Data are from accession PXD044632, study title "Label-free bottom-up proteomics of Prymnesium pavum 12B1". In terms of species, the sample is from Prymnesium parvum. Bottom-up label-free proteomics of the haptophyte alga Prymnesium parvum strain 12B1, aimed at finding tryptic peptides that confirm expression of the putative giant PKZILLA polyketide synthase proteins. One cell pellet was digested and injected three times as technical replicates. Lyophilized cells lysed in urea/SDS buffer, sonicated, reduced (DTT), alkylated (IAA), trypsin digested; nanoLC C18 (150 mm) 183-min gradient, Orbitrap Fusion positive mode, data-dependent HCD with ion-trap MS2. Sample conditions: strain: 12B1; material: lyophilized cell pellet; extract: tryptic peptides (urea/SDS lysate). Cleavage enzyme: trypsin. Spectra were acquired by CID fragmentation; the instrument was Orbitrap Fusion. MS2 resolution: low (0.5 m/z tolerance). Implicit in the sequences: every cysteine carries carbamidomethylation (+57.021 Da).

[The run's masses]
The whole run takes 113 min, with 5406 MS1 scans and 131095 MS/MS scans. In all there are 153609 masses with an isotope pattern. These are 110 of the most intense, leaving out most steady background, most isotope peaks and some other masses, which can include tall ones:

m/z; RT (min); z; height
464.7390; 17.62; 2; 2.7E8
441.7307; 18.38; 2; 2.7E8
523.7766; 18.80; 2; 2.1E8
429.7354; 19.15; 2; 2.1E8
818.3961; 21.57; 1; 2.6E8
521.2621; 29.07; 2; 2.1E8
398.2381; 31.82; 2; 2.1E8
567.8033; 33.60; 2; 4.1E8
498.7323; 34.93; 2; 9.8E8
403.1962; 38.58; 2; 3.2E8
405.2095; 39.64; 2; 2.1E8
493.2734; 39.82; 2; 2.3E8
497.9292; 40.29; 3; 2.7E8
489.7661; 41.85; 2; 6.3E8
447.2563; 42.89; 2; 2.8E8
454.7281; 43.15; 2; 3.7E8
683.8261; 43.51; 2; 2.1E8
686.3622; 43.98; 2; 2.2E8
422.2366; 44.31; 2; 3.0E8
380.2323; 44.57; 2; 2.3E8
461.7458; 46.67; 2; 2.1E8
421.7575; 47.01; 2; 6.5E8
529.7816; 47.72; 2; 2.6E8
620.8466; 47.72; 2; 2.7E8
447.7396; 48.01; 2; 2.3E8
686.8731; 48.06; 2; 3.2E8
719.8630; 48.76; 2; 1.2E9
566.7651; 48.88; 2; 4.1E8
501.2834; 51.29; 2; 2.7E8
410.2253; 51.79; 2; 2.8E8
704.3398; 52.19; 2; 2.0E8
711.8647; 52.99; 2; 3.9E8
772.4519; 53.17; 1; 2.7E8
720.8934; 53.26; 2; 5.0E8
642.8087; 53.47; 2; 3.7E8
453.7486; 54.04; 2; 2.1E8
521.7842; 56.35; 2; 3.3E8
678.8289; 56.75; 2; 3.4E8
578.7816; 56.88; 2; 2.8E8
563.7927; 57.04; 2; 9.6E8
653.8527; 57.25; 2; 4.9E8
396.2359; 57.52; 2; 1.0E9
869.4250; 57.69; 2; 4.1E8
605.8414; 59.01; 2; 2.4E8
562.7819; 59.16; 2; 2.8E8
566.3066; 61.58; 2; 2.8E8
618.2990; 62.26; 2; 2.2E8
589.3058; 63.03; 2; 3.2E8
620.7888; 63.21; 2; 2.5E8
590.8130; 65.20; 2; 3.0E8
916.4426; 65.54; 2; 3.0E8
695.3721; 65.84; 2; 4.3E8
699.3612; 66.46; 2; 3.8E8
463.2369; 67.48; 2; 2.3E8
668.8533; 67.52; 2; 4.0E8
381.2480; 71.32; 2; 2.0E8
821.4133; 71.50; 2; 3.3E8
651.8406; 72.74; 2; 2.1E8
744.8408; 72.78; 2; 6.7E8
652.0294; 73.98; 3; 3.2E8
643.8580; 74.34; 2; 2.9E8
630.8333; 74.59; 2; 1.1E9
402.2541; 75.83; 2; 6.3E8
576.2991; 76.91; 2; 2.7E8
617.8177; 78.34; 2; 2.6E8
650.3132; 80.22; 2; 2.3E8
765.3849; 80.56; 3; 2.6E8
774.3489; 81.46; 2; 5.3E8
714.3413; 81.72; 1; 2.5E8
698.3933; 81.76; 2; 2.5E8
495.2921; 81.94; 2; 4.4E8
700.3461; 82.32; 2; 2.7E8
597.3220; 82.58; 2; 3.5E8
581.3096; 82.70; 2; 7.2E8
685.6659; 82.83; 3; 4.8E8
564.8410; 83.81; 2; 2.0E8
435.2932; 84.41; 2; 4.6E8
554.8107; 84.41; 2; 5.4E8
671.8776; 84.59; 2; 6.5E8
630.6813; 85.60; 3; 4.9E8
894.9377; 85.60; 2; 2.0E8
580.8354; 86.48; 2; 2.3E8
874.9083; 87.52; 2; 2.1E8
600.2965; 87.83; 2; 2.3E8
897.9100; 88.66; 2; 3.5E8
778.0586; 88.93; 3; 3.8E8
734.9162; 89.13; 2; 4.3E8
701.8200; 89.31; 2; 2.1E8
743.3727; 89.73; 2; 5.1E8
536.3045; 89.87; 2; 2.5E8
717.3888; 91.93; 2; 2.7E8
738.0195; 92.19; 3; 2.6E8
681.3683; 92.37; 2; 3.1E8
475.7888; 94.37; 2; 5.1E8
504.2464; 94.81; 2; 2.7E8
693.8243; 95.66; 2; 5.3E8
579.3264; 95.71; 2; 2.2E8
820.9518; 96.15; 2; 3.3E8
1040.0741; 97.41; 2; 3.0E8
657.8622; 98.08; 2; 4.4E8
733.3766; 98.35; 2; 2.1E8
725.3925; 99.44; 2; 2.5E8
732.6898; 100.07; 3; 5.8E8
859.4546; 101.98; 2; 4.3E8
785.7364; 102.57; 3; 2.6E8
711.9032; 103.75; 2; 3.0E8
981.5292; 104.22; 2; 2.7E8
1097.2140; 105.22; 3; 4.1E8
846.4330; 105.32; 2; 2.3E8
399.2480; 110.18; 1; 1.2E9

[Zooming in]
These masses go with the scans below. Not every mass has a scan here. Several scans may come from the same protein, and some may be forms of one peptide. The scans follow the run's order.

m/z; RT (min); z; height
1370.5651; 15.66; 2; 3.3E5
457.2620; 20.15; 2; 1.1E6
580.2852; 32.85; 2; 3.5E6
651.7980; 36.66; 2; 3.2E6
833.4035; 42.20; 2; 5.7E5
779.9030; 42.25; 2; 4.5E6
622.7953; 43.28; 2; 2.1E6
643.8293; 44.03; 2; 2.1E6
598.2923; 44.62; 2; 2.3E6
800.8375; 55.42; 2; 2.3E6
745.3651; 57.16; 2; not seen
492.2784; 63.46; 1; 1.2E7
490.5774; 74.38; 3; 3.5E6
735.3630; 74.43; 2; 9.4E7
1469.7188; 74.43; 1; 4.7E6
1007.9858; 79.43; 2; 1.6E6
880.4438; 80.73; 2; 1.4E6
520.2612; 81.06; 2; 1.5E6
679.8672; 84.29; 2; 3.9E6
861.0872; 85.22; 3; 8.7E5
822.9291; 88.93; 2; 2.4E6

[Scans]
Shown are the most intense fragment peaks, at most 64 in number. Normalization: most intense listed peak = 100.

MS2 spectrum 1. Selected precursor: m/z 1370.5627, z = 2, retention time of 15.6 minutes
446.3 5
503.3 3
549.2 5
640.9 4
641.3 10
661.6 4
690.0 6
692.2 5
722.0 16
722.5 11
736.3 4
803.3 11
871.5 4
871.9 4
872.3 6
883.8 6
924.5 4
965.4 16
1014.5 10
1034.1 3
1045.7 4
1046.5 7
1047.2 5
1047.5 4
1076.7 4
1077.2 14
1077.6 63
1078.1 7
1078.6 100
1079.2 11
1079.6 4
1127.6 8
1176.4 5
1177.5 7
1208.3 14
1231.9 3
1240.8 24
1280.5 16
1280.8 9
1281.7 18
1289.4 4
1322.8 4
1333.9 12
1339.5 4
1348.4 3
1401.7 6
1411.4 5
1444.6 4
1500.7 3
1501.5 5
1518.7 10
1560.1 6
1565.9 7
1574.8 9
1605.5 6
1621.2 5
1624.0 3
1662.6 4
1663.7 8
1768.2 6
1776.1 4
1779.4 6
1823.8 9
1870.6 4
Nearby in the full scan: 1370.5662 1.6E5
Peptide: not identified

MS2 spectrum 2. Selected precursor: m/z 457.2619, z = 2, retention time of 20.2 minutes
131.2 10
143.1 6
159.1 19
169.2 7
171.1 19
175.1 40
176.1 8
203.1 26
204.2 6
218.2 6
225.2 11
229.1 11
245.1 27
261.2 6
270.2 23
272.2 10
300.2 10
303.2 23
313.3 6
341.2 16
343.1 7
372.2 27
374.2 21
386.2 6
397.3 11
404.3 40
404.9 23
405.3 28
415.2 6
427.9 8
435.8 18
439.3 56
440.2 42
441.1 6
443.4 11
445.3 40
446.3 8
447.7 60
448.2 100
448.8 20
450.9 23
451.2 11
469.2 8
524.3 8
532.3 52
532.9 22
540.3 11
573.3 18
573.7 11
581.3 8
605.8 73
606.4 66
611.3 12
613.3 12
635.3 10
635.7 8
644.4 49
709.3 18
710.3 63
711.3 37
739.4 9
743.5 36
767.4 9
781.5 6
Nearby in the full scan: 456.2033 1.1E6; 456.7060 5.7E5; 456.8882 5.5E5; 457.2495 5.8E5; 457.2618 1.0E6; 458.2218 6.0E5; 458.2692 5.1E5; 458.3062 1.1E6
Peptide: VAVAQAAGAR
Posterior probability: 99%
Other contenders: n/a
From: PA domain-containing protein (AB1Y20_013609, A0AB34IG98)
Peak identities:
- 175.1: y1+
- 303.2: y3+
- 374.2: y4+
- 445.3: y5+
- 573.3: y6+
- 644.4: y7+
- 743.5: y8+
- 372.2: y8++
- 171.1: b2+
- 270.2: b3+
- 341.2: b4+
- 469.2: b5+
- 540.3: b6+
- 611.3: b7+
- 739.4: b9+
- 451.2: b5-H2O+
- 143.1: a2+
- 313.3: a4+
- 448.2: parent-H2O++
- 446.3: y5+ iso1

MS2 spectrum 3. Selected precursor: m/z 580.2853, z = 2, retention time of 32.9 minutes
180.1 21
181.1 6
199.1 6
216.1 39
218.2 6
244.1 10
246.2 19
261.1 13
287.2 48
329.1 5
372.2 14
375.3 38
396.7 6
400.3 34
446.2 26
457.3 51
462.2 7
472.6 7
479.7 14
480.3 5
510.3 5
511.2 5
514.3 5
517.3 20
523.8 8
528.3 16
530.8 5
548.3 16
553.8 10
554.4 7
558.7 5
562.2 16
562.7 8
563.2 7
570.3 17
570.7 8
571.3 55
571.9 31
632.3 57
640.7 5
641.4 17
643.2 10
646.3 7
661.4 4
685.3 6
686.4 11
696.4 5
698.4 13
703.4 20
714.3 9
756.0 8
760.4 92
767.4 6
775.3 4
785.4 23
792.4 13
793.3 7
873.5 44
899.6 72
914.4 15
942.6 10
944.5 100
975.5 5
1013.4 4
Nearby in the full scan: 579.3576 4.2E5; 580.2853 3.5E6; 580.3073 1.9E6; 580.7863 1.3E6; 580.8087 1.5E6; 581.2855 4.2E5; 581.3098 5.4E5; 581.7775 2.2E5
Peptide: SQALQDAAEAR
Posterior probability: 99%
Other contenders: n/a
From: Uncharacterized protein (AB1Y20_007663, A0AB34IW11)
Peak identities:
- 246.2: y2+
- 375.3: y3+
- 446.2: y4+
- 517.3: y5+
- 632.3: y6+
- 760.4: y7+
- 873.5: y8+
- 944.5: y9+
- 216.1: b2+
- 287.2: b3+
- 400.3: b4+
- 528.3: b5+
- 643.2: b6+
- 714.3: b7+
- 785.4: b8+
- 914.4: b9+
- 199.1: b2-NH3+
- 510.3: b5-H2O+
- 511.2: b5-NH3+
- 696.4: b7-H2O+
- 767.4: b8-H2O+
- 372.2: a4+
- 686.4: a7+
- 571.3: parent-H2O++

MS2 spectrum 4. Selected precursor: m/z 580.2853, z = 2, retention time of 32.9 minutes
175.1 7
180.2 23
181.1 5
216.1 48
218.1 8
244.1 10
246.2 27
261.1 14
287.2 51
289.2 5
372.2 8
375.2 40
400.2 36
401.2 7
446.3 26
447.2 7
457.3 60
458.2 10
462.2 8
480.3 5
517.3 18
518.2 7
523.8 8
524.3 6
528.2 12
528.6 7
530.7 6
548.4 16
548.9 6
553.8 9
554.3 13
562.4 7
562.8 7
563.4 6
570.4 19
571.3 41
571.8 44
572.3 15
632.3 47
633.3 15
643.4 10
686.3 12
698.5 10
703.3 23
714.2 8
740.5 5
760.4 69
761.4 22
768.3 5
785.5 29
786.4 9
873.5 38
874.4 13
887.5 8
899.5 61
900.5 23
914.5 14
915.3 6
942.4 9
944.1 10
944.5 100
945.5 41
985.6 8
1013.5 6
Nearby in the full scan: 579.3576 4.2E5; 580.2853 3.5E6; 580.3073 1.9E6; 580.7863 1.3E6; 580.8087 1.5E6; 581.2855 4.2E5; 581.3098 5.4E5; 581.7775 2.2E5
The same precursor as scan 3 and at about the same time. The peaks in common include that scan's y2+, y3+, y4+, y5+, y6+, y7+, y8+ and y9+.
Peptide: SQALQDAAEAR
Posterior probability: 99%
Other contenders: n/a
From: Uncharacterized protein (AB1Y20_007663, A0AB34IW11)
Peak identities:
- 175.1: y1+
- 246.2: y2+
- 375.2: y3+
- 446.3: y4+
- 517.3: y5+
- 632.3: y6+
- 760.4: y7+
- 873.5: y8+
- 944.5: y9+
- 216.1: b2+
- 287.2: b3+
- 400.2: b4+
- 528.2: b5+
- 643.4: b6+
- 714.2: b7+
- 785.5: b8+
- 914.5: b9+
- 985.6: b10+
- 768.3: b8-NH3+
- 372.2: a4+
- 686.3: a7+
- 571.8: parent-H2O++
- 401.2: b4+ iso1
- 447.2: y4+ iso1
- 518.2: y5+ iso1
- 633.3: y6+ iso1
- 761.4: y7+ iso1
- 786.4: b8+ iso1
- 874.4: y8+ iso1
- 945.5: y9+ iso1

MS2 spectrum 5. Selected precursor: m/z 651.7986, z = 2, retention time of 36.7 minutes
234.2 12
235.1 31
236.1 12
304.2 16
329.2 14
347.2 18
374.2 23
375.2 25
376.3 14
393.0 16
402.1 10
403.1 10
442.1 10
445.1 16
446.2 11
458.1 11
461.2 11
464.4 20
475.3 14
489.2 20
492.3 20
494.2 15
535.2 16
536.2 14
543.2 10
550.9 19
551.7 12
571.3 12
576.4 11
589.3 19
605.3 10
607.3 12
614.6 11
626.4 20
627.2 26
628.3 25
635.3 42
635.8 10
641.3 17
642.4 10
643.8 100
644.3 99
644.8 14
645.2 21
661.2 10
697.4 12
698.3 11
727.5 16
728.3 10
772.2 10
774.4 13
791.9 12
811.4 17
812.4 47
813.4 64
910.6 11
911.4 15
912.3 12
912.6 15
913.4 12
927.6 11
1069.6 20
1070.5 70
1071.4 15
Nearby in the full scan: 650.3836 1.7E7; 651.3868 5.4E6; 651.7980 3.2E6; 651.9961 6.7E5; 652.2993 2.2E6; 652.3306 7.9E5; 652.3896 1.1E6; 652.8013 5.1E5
Peptide: YASAVNAGGYDSK
Posterior probability: 99%
Other contenders: n/a
From: Uncharacterized protein (AB1Y20_007663, A0AB34IW11)
Peak identities:
- 234.2: y2+
- 626.4: y6+
- 697.4: y7+
- 811.4: y8+
- 910.6: y9+
- 235.1: b2+
- 492.3: b5+
- 1069.6: b11+
- 304.2: b3-H2O+
- 375.2: b4-H2O+
- 589.3: b6-NH3+
- 774.4: b9-NH3+

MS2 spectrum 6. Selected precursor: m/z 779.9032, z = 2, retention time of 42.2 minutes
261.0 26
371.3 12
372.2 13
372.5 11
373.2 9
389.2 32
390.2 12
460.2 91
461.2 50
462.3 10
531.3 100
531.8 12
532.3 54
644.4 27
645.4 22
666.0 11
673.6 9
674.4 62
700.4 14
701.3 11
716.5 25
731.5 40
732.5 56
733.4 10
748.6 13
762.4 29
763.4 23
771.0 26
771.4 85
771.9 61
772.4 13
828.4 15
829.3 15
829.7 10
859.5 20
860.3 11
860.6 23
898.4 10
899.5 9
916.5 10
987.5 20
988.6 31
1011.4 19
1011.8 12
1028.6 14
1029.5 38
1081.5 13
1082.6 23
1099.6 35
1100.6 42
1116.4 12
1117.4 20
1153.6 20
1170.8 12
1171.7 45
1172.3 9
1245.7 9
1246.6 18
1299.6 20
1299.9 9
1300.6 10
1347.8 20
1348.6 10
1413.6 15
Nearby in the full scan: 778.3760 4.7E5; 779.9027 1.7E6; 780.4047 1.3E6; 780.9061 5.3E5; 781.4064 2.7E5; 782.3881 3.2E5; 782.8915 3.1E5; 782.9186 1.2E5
Peptide: VLTEEQQSLAAQNK
Posterior probability: 99%
Other contenders: n/a
From: Chromatin-remodeling complex ATPase (AB1Y20_006563, A0AB34IYG2)
Peak identities:
- 261.0: y2+
- 389.2: y3+
- 460.2: y4+
- 531.3: y5+
- 644.4: y6+
- 731.5: y7+
- 859.5: y8+
- 987.5: y9+
- 1116.4: y10+
- 1245.7: y11+
- 700.4: b6+
- 828.4: b7+
- 1028.6: b9+
- 1099.6: b10+
- 371.3: y3-H2O+
- 372.2: y3-NH3+
- 898.4: b8-NH3+
- 1011.4: b9-NH3+
- 1081.5: b10-H2O+
- 1082.6: b10-NH3+
- 1153.6: b11-NH3+
- 771.0: parent-H2O++
- 390.2: y3+ iso1
- 860.3: y8+ iso1

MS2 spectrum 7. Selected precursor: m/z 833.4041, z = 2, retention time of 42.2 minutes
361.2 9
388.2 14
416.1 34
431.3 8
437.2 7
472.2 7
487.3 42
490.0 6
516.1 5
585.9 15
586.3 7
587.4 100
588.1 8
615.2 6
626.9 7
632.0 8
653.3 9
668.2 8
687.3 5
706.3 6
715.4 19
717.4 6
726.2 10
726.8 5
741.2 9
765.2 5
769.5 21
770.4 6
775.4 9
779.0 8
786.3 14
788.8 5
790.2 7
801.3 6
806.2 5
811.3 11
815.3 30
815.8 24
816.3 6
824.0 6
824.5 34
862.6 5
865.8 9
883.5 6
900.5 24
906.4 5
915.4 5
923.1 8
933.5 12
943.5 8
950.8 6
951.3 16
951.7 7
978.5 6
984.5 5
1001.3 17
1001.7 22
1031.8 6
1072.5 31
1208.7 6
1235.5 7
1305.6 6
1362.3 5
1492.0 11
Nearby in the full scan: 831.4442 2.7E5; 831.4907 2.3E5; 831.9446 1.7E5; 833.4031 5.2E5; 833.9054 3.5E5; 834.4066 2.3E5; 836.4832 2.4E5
Peptide: no reliable match

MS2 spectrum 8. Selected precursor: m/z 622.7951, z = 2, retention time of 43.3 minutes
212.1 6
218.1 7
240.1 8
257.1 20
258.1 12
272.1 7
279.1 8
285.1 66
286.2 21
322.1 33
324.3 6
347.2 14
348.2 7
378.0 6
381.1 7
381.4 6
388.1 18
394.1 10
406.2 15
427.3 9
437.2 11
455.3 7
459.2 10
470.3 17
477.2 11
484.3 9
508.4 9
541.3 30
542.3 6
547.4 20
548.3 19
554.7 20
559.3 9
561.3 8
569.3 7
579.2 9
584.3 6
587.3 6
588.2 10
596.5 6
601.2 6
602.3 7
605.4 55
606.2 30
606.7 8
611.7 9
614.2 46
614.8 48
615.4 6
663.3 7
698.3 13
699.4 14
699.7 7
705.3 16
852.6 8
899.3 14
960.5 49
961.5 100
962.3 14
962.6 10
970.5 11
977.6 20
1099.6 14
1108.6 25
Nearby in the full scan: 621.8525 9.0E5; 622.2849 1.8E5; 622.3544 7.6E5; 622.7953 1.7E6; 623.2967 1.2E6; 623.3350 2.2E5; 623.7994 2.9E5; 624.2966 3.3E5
Peptide: HFGLQDAEAEK
Posterior probability: 99%
Other contenders: n/a
From: Chromatin-remodeling complex ATPase (AB1Y20_006563, A0AB34IYG2)
Peak identities:
- 347.2: y3+
- 547.4: y5+
- 960.5: y9+
- 285.1: b2+
- 455.3: b4+
- 698.3: b6+
- 459.2: y4-NH3+
- 324.3: b3-H2O+
- 437.2: b4-H2O+
- 257.1: a2+
- 427.3: a4+
- 614.2: parent-H2O++
- 614.8: parent-NH3++

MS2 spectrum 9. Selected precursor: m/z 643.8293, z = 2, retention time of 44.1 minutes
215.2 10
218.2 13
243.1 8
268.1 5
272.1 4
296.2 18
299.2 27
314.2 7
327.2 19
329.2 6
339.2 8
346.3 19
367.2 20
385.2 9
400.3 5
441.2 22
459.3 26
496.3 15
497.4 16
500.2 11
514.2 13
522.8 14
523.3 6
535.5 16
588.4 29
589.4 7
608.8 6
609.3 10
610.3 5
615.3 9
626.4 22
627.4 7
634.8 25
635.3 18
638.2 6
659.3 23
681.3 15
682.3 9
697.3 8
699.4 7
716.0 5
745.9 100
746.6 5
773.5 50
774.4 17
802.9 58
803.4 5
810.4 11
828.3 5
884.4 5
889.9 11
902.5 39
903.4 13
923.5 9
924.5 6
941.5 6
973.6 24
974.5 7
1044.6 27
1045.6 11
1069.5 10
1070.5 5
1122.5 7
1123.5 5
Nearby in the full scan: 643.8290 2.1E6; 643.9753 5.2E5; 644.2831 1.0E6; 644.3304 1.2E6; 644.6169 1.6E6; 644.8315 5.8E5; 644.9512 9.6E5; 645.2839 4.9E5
Peptide: ELAAENAELQAK
Posterior probability: 99%
Other contenders: n/a
From: Uncharacterized protein (AB1Y20_007663, A0AB34IW11)
Peak identities:
- 218.2: y2+
- 346.3: y3+
- 459.3: y4+
- 588.4: y5+
- 659.3: y6+
- 773.5: y7+
- 902.5: y8+
- 973.6: y9+
- 1044.6: y10+
- 522.8: y10++
- 243.1: b2+
- 314.2: b3+
- 385.2: b4+
- 514.2: b5+
- 699.4: b7+
- 828.3: b8+
- 941.5: b9+
- 1069.5: b10+
- 329.2: y3-NH3+
- 441.2: y4-H2O+
- 884.4: y8-H2O+
- 296.2: b3-H2O+
- 367.2: b4-H2O+
- 496.3: b5-H2O+
- 681.3: b7-H2O+
- 810.4: b8-H2O+
- 923.5: b9-H2O+
- 1122.5: b11-H2O+
- 215.2: a2+
- 634.8: parent-H2O++
- 589.4: y5+ iso1
- 774.4: y7+ iso1
- 903.4: y8+ iso1
- 974.5: y9+ iso1
- 1045.6: y10+ iso1
- 1070.5: b10+ iso1

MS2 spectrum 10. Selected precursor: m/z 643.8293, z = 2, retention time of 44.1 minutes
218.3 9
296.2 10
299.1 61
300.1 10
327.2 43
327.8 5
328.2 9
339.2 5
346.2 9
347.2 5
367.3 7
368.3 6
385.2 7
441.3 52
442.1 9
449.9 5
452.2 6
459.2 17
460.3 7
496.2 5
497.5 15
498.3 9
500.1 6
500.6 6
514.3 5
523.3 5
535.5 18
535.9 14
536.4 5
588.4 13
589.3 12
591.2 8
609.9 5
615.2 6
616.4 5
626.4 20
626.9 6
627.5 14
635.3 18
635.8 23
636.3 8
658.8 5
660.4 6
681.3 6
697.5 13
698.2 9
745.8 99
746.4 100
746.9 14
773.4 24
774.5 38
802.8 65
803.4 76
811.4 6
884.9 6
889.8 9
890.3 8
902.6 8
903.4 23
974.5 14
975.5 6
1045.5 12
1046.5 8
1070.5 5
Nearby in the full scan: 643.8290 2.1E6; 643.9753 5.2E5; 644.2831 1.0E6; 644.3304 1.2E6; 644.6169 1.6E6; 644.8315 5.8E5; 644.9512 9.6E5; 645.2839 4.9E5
Same precursor as scan 9 and at about the same time. Recurring here: that scan's b4+, b5+, y2+, y3+, y4+, y5+, y7+ and y8+.
Peptide: ELAAENAELQAK
Posterior probability: 90%
Other contenders: n/a
From: Uncharacterized protein (AB1Y20_007663, A0AB34IW11)
Peak identities:
- 218.3: y2+
- 346.2: y3+
- 459.2: y4+
- 588.4: y5+
- 773.4: y7+
- 902.6: y8+
- 385.2: b4+
- 514.3: b5+
- 441.3: y4-H2O+
- 296.2: b3-H2O+
- 367.3: b4-H2O+
- 496.2: b5-H2O+
- 681.3: b7-H2O+
- 811.4: b8-NH3+
- 442.1: y4-H2O+ iso1
- 460.3: y4+ iso1

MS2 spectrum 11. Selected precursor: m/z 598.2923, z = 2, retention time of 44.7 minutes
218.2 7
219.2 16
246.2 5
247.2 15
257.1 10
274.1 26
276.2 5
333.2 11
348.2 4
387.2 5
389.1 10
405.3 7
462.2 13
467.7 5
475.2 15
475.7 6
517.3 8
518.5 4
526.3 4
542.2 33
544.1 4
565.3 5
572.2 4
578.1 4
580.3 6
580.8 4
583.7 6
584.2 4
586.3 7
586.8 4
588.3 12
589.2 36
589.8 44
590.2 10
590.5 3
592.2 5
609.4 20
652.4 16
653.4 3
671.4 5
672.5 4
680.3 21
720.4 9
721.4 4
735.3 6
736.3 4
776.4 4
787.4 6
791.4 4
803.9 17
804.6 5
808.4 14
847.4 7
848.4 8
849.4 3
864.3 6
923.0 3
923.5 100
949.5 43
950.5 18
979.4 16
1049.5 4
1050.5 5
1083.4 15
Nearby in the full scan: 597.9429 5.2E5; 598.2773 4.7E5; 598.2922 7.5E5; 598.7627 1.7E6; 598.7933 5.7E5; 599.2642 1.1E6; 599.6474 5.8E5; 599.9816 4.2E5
Peptide: FVTQDSIEEK
Posterior probability: 99%
Other contenders: n/a
From: Chromatin-remodeling complex ATPase (AB1Y20_006563, A0AB34IYG2)
Peak identities:
- 276.2: y2+
- 405.3: y3+
- 720.4: y6+
- 848.4: y7+
- 949.5: y8+
- 475.2: y8++
- 247.2: b2+
- 348.2: b3+
- 791.4: b7+
- 1049.5: b9+
- 387.2: y3-H2O+
- 588.3: y5-NH3+
- 219.2: a2+
- 589.8: parent-H2O++
- 721.4: y6+ iso1
- 849.4: y7+ iso1
- 950.5: y8+ iso1

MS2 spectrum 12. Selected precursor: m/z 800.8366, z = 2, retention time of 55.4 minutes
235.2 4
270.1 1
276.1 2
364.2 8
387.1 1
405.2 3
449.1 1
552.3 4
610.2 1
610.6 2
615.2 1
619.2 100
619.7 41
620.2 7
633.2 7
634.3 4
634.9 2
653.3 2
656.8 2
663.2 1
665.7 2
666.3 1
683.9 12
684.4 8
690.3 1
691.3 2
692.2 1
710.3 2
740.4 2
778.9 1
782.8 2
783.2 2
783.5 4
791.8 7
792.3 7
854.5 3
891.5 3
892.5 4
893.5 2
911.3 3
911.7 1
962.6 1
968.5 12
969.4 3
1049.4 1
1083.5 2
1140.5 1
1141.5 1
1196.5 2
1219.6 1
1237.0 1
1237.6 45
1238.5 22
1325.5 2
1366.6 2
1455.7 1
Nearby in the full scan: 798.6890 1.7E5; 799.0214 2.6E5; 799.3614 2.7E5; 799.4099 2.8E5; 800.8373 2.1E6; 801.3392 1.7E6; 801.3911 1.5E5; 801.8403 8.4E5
Peptide: SFEPGDGGGGSTFEEK
Posterior probability: 99%
Other contenders: n/a
From: Chromatin-remodeling complex ATPase (AB1Y20_006563, A0AB34IYG2)
Peak identities:
- 276.1: y2+
- 405.2: y3+
- 552.3: y4+
- 653.3: y5+
- 740.4: y6+
- 854.5: y8+
- 911.3: y9+
- 968.5: y10+
- 1237.6: y13+
- 619.2: y13++
- 683.9: y14++
- 235.2: b2+
- 364.2: b3+
- 633.2: b6+
- 1049.4: b12+
- 1196.5: b13+
- 1325.5: b14+
- 791.8: parent-H2O++
- 969.4: y10+ iso1
- 1238.5: y13+ iso1

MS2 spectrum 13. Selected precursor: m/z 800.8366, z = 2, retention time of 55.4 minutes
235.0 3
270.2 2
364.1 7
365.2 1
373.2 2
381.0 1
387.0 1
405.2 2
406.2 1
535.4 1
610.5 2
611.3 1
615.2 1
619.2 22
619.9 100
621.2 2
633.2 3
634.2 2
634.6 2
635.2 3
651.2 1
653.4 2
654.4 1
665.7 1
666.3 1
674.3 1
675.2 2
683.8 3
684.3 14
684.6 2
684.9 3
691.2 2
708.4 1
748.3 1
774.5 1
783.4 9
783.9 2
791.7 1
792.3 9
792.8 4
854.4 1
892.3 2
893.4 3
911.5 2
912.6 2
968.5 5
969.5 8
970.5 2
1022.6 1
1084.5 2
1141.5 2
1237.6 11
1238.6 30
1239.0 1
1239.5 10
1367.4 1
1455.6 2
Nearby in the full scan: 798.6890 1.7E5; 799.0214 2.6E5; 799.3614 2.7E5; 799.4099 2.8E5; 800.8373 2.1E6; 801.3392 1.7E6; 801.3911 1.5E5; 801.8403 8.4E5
Same precursor as scan 12 and at about the same time. Recurring here: scan 12's b2+, b3+, b6+, y5+, y10+, y13+, y13++ and y14++.
Peptide: SFEPGDGGGGSTFEEK
Posterior probability: 90%
Other contenders: n/a
From: Chromatin-remodeling complex ATPase (AB1Y20_006563, A0AB34IYG2)
Peak identities:
- 653.4: y5+
- 968.5: y10+
- 1237.6: y13+
- 619.2: y13++
- 684.3: y14++
- 235.0: b2+
- 364.1: b3+
- 633.2: b6+
- 635.2: y5-H2O+
- 893.4: y9-H2O+
- 365.2: b3+ iso1

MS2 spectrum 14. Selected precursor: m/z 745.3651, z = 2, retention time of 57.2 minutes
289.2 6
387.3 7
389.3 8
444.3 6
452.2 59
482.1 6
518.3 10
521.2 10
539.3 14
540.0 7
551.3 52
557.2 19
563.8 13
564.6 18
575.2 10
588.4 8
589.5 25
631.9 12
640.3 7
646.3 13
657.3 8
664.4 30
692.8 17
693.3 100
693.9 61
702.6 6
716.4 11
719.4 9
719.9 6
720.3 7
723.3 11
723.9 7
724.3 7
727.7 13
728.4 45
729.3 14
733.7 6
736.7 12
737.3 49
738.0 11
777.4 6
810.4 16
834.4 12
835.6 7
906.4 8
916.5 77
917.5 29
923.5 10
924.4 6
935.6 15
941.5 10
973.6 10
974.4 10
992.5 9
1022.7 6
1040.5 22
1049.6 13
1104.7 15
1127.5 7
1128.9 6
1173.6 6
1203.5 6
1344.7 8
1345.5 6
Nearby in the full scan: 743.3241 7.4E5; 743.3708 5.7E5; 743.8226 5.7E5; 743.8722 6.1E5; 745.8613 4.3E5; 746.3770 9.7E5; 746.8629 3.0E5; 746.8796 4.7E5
Peptide: DSALMQQQAQLEK
Posterior probability: 90%
Other contenders: n/a
From: Uncharacterized protein (AB1Y20_007663, A0AB34IW11)
Peak identities:
- 389.3: y3+
- 588.4: y5+
- 716.4: y6+
- 387.3: b4+
- 518.3: b5+
- 646.3: b6+
- 973.6: b9+
- 736.7: parent-H2O++
- 737.3: parent-NH3++

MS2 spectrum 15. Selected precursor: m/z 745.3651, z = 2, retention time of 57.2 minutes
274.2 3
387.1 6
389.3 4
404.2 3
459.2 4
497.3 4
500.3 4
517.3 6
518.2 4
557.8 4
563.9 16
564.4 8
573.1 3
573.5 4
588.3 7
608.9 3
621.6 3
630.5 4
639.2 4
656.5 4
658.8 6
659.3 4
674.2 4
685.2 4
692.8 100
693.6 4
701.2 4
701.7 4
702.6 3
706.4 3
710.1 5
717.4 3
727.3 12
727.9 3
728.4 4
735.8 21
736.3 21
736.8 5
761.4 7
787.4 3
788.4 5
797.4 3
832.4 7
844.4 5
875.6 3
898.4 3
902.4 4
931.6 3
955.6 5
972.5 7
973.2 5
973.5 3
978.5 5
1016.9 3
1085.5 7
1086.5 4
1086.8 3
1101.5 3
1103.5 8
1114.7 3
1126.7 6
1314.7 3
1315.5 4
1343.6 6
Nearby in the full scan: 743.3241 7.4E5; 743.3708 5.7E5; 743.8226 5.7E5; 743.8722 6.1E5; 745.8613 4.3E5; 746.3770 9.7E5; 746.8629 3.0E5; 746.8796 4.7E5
The same precursor as scan 14 and at about the same time. The peaks in common include scan 14's b4+, b5+, y3+ and y5+.
Peptide: DSALMQQQAQLEK
Posterior probability: 99%
Other contenders: n/a
From: Uncharacterized protein (AB1Y20_007663, A0AB34IW11)
Peak identities:
- 389.3: y3+
- 517.3: y4+
- 588.3: y5+
- 844.4: y7+
- 972.5: y8+
- 1103.5: y9+
- 608.9: y10++
- 274.2: b3+
- 387.1: b4+
- 518.2: b5+
- 902.4: b8+
- 1101.5: b10+
- 1343.6: b12+
- 1085.5: y9-H2O+
- 736.3: parent-H2O++

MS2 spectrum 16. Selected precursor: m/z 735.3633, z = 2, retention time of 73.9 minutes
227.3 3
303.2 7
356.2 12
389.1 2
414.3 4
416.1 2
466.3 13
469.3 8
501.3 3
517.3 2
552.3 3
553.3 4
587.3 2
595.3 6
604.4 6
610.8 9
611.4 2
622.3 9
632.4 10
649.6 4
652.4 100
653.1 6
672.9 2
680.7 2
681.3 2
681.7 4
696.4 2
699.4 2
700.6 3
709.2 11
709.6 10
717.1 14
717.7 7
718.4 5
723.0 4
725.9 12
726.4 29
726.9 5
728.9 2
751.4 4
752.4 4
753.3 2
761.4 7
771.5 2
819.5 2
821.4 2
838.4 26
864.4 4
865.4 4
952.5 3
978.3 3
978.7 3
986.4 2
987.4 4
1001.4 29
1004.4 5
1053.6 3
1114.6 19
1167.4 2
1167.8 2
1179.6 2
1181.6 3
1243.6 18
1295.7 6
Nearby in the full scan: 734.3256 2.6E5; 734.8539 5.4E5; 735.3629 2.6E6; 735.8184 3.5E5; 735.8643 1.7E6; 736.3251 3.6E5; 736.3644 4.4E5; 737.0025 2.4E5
Peptide: IIELYENEYQR
Posterior probability: 99%
Other contenders: n/a
From: Chromatin-remodeling complex ATPase (AB1Y20_006563, A0AB34IYG2)
Peak identities:
- 303.2: y2+
- 466.3: y3+
- 595.3: y4+
- 709.2: y5+
- 838.4: y6+
- 1001.4: y7+
- 501.3: y7++
- 1114.6: y8+
- 1243.6: y9+
- 622.3: y9++
- 227.3: b2+
- 356.2: b3+
- 469.3: b4+
- 632.4: b5+
- 761.4: b6+
- 1004.4: b8+
- 1295.7: b10+
- 821.4: y6-NH3+
- 604.4: a5+
- 726.4: parent-H2O++

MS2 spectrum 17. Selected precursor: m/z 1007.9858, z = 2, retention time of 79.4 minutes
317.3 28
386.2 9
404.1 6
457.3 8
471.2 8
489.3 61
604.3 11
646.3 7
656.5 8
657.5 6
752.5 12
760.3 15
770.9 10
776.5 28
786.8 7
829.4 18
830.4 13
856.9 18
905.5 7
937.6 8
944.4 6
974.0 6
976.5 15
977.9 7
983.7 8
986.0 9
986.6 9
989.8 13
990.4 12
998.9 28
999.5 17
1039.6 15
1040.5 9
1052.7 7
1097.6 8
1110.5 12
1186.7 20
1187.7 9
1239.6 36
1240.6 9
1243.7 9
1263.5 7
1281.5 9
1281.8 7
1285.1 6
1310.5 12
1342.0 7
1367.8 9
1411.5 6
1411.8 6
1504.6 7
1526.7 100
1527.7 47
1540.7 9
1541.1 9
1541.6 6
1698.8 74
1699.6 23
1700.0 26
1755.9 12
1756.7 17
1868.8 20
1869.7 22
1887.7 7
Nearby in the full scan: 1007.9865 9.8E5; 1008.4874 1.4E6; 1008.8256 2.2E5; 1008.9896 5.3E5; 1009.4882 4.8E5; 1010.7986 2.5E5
Peptide: (+42.01)-METAPTRPIAEATDGDGLK
Posterior probability: 99%
Other contenders: n/a
From: Uncharacterized protein (AB1Y20_007663, A0AB34IW11)
Peak identities:
- 317.3: y3+
- 489.3: y5+
- 604.3: y6+
- 776.5: y8+
- 905.5: y9+
- 976.5: y10+
- 1186.7: y12+
- 1540.7: y15+
- 770.9: y15++
- 856.9: y17++
- 404.1: b3+
- 829.4: b7+
- 1039.6: b9+
- 1110.5: b10+
- 1239.6: b11+
- 1310.5: b12+
- 1411.8: b13+
- 1526.7: b14+
- 1698.8: b16+
- 1755.9: b17+
- 1868.8: b18+
- 471.2: y5-H2O+
- 386.2: b3-H2O+
- 457.3: b4-H2O+
- 998.9: parent-H2O++
- 1040.5: b9+ iso1
- 1187.7: y12+ iso1
- 1240.6: b11+ iso1
- 1527.7: b14+ iso1
- 1869.7: b18+ iso1

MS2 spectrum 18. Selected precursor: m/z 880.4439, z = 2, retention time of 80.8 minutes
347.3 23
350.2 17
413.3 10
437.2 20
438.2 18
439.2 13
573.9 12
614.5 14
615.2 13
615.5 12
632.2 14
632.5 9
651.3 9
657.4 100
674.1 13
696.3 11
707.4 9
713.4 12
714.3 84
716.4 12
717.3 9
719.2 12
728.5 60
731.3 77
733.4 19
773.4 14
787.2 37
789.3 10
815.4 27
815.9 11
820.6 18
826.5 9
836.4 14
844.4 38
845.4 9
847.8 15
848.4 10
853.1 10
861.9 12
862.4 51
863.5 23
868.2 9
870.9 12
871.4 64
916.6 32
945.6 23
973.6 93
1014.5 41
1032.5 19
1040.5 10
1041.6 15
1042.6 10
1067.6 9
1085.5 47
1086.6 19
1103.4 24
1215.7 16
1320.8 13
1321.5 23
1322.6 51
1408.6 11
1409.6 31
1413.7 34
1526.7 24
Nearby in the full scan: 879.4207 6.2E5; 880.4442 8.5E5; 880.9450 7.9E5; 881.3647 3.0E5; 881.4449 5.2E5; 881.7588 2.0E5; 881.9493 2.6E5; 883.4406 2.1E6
Peptide: DVVCAELGTSAPNVISK
Posterior probability: 99%
Other contenders: n/a
From: Chromatin-remodeling complex ATPase (AB1Y20_006563, A0AB34IYG2)
Peak identities:
- 347.3: y3+
- 657.4: y6+
- 728.5: y7+
- 815.4: y8+
- 916.6: y9+
- 973.6: y10+
- 1215.7: y12+
- 773.4: y15++
- 674.1: b6+
- 787.2: b7+
- 844.4: b8+
- 945.6: b9+
- 1032.5: b10+
- 1103.4: b11+
- 1413.7: b14+
- 1526.7: b15+
- 1014.5: b10-H2O+
- 1085.5: b11-H2O+
- 871.4: parent-H2O++
- 845.4: b8+ iso1

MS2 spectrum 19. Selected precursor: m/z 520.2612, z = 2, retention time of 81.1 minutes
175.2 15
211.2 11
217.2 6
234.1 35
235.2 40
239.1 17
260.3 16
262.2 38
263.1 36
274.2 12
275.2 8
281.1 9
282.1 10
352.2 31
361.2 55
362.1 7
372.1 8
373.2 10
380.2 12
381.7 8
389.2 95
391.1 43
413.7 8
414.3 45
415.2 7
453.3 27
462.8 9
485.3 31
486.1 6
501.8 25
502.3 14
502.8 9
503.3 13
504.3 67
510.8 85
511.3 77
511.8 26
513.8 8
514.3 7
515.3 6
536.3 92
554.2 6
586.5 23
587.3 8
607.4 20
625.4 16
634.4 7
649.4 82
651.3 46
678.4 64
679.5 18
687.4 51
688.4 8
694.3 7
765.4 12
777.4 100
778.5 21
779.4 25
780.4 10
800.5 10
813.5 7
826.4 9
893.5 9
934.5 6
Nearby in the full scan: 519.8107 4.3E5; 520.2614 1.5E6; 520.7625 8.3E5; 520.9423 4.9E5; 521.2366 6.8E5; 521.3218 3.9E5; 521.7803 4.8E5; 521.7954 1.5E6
Peptide: DFQLFNQK
Posterior probability: 99%
Other contenders: n/a
From: Chromatin-remodeling complex ATPase (AB1Y20_006563, A0AB34IYG2)
Peak identities:
- 275.2: y2+
- 389.2: y3+
- 536.3: y4+
- 649.4: y5+
- 777.4: y6+
- 462.8: y7++
- 391.1: b3+
- 504.3: b4+
- 651.3: b5+
- 765.4: b6+
- 893.5: b7+
- 372.1: y3-NH3+
- 373.2: b3-H2O+
- 634.4: b5-NH3+
- 235.2: a2+
- 511.3: parent-H2O++
- 778.5: y6+ iso1

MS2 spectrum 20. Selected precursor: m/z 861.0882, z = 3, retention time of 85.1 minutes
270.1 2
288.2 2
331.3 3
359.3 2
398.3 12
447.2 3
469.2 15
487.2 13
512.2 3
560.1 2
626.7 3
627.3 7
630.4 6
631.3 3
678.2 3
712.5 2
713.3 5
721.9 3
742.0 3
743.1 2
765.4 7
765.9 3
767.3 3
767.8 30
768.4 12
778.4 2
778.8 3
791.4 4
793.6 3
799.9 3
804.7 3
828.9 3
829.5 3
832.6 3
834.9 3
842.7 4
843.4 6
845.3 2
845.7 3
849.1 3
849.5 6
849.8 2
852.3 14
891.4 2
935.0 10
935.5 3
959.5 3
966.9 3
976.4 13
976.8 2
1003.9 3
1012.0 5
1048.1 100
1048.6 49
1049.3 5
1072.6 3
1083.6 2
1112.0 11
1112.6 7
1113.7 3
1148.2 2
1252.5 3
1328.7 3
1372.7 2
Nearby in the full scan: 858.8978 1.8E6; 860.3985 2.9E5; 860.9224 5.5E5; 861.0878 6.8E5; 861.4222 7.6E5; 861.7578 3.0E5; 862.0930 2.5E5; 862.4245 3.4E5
Peptide: ASEAGAPEPSIEGPTEAEIAELKER
Posterior probability: 90%
Other contenders: n/a
From: Chromatin-remodeling complex ATPase (AB1Y20_006563, A0AB34IYG2)
Peak identities:
- 721.9: y13++
- 935.0: y17++
- 1048.1: y19++
- 1083.6: y20++
- 1112.0: y21++
- 288.2: b3+
- 359.3: b4+
- 487.2: b6+
- 713.3: b8+
- 270.1: b3-H2O+
- 398.3: b5-H2O+
- 469.2: b6-H2O+

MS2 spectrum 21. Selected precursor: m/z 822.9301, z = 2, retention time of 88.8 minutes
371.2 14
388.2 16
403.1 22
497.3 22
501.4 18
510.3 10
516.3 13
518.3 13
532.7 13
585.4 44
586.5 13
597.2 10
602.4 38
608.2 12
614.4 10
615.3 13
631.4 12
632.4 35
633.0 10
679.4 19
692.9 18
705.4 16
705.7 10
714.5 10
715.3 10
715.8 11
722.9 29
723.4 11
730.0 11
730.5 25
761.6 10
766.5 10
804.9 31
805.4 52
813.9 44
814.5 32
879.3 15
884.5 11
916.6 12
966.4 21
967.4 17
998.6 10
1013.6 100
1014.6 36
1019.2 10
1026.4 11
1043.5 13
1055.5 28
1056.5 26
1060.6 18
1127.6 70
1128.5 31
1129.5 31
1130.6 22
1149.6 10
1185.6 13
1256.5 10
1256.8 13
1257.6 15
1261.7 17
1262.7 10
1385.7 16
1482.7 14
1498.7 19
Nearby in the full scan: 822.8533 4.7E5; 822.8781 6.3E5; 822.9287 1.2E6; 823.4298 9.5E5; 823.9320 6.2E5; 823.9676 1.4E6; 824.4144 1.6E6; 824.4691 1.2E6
Peptide: VTSTENPWQTLQIK
Posterior probability: 99%
Other contenders: n/a
From: Chromatin-remodeling complex ATPase (AB1Y20_006563, A0AB34IYG2)
Peak identities:
- 388.2: y3+
- 501.4: y4+
- 602.4: y5+
- 730.5: y6+
- 916.6: y7+
- 1013.6: y8+
- 1127.6: y9+
- 1256.8: y10+
- 679.4: y11++
- 722.9: y12++
- 518.3: b5+
- 632.4: b6+
- 1043.5: b9+
- 1257.6: b11+
- 1385.7: b12+
- 1498.7: b13+
- 585.4: y5-NH3+
- 371.2: b4-H2O+
- 614.4: b6-H2O+
- 615.3: b6-NH3+
- 1026.4: b9-NH3+
- 813.9: parent-H2O++
- 586.5: y5-NH3+ iso1
- 1014.6: y8+ iso1
- 1128.5: y9+ iso1

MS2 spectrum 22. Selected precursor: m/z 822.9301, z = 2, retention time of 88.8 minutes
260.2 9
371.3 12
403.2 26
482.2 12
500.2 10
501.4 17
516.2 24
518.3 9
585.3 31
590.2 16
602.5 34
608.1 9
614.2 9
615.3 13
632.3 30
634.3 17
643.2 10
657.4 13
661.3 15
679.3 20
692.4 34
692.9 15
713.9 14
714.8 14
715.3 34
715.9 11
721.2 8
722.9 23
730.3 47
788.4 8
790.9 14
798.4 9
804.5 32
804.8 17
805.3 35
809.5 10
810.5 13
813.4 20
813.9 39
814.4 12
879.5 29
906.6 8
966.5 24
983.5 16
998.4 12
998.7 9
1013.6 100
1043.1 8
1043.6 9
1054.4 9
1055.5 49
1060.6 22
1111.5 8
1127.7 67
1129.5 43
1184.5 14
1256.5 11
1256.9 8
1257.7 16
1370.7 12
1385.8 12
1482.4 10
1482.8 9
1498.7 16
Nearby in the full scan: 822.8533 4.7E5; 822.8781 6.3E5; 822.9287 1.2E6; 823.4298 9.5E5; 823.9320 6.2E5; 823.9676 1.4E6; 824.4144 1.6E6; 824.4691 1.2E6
Same precursor as scan 21 and at about the same time. The peaks in common include scan 21's b12+, b13+, y4+, y5+, y8+, y9+, y11++ and y12++.
Peptide: VTSTENPWQTLQIK
Posterior probability: 99%
Other contenders: n/a
From: Chromatin-remodeling complex ATPase (AB1Y20_006563, A0AB34IYG2)
Peak identities:
- 501.4: y4+
- 602.5: y5+
- 1013.6: y8+
- 1127.7: y9+
- 679.3: y11++
- 722.9: y12++
- 518.3: b5+
- 632.3: b6+
- 1043.6: b9+
- 1257.7: b11+
- 1385.8: b12+
- 1498.7: b13+
- 500.2: b5-H2O+
- 615.3: b6-NH3+
- 260.2: y2+ or a3+
- 371.3: b4-H2O+ or y3-NH3+
- 813.9: parent-H2O++

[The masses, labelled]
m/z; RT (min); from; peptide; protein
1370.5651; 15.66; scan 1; not assigned; -
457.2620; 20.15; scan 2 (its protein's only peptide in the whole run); VAVAQAAGAR; PA domain-containing protein (A0AB34IG98) (rests on one peptide)
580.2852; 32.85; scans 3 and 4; SQALQDAAEAR; Uncharacterized protein (A0AB34IW11)
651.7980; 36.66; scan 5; YASAVNAGGYDSK; Uncharacterized protein (A0AB34IW11)
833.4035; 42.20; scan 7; not assigned; -
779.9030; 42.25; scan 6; VLTEEQQSLAAQNK; Chromatin-remodeling complex ATPase (A0AB34IYG2)
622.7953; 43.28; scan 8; HFGLQDAEAEK; Chromatin-remodeling complex ATPase (A0AB34IYG2)
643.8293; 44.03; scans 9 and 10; ELAAENAELQAK; Uncharacterized protein (A0AB34IW11)
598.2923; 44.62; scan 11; FVTQDSIEEK; Chromatin-remodeling complex ATPase (A0AB34IYG2)
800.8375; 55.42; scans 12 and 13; SFEPGDGGGGSTFEEK; Chromatin-remodeling complex ATPase (A0AB34IYG2)
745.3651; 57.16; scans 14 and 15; DSALMQQQAQLEK; Uncharacterized protein (A0AB34IW11)
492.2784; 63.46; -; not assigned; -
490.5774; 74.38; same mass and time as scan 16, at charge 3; IIELYENEYQR; Chromatin-remodeling complex ATPase (A0AB34IYG2)
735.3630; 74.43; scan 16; IIELYENEYQR; Chromatin-remodeling complex ATPase (A0AB34IYG2)
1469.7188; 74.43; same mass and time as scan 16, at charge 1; IIELYENEYQR; Chromatin-remodeling complex ATPase (A0AB34IYG2)
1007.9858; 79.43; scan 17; (+42.01)-METAPTRPIAEATDGDGLK; Uncharacterized protein (A0AB34IW11)
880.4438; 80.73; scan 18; DVVCAELGTSAPNVISK; Chromatin-remodeling complex ATPase (A0AB34IYG2)
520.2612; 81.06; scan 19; DFQLFNQK; Chromatin-remodeling complex ATPase (A0AB34IYG2)
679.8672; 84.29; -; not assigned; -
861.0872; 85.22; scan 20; ASEAGAPEPSIEGPTEAEIAELKER; Chromatin-remodeling complex ATPase (A0AB34IYG2)
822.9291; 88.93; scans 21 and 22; VTSTENPWQTLQIK; Chromatin-remodeling complex ATPase (A0AB34IYG2)

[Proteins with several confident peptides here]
- Scans 3, 4, 5, 9, 10, 14, 15 and 17: 5 peptides of Uncharacterized protein (AB1Y20_007663, A0AB34IW11). These scans cover residues 1-19, 90-101, 258-270, 315-327 and 416-426 of its 760 residues.
- Scans 6, 8, 11, 12, 13, 16, 18, 19, 20, 21 and 22: 9 peptides of Chromatin-remodeling complex ATPase (AB1Y20_006563, A0AB34IYG2). These scans cover residues 59-75, 163-176, 202-212, 231-246, 697-706, 868-875, 877-887, 898-922 and 1014-1027 of its 1127 residues.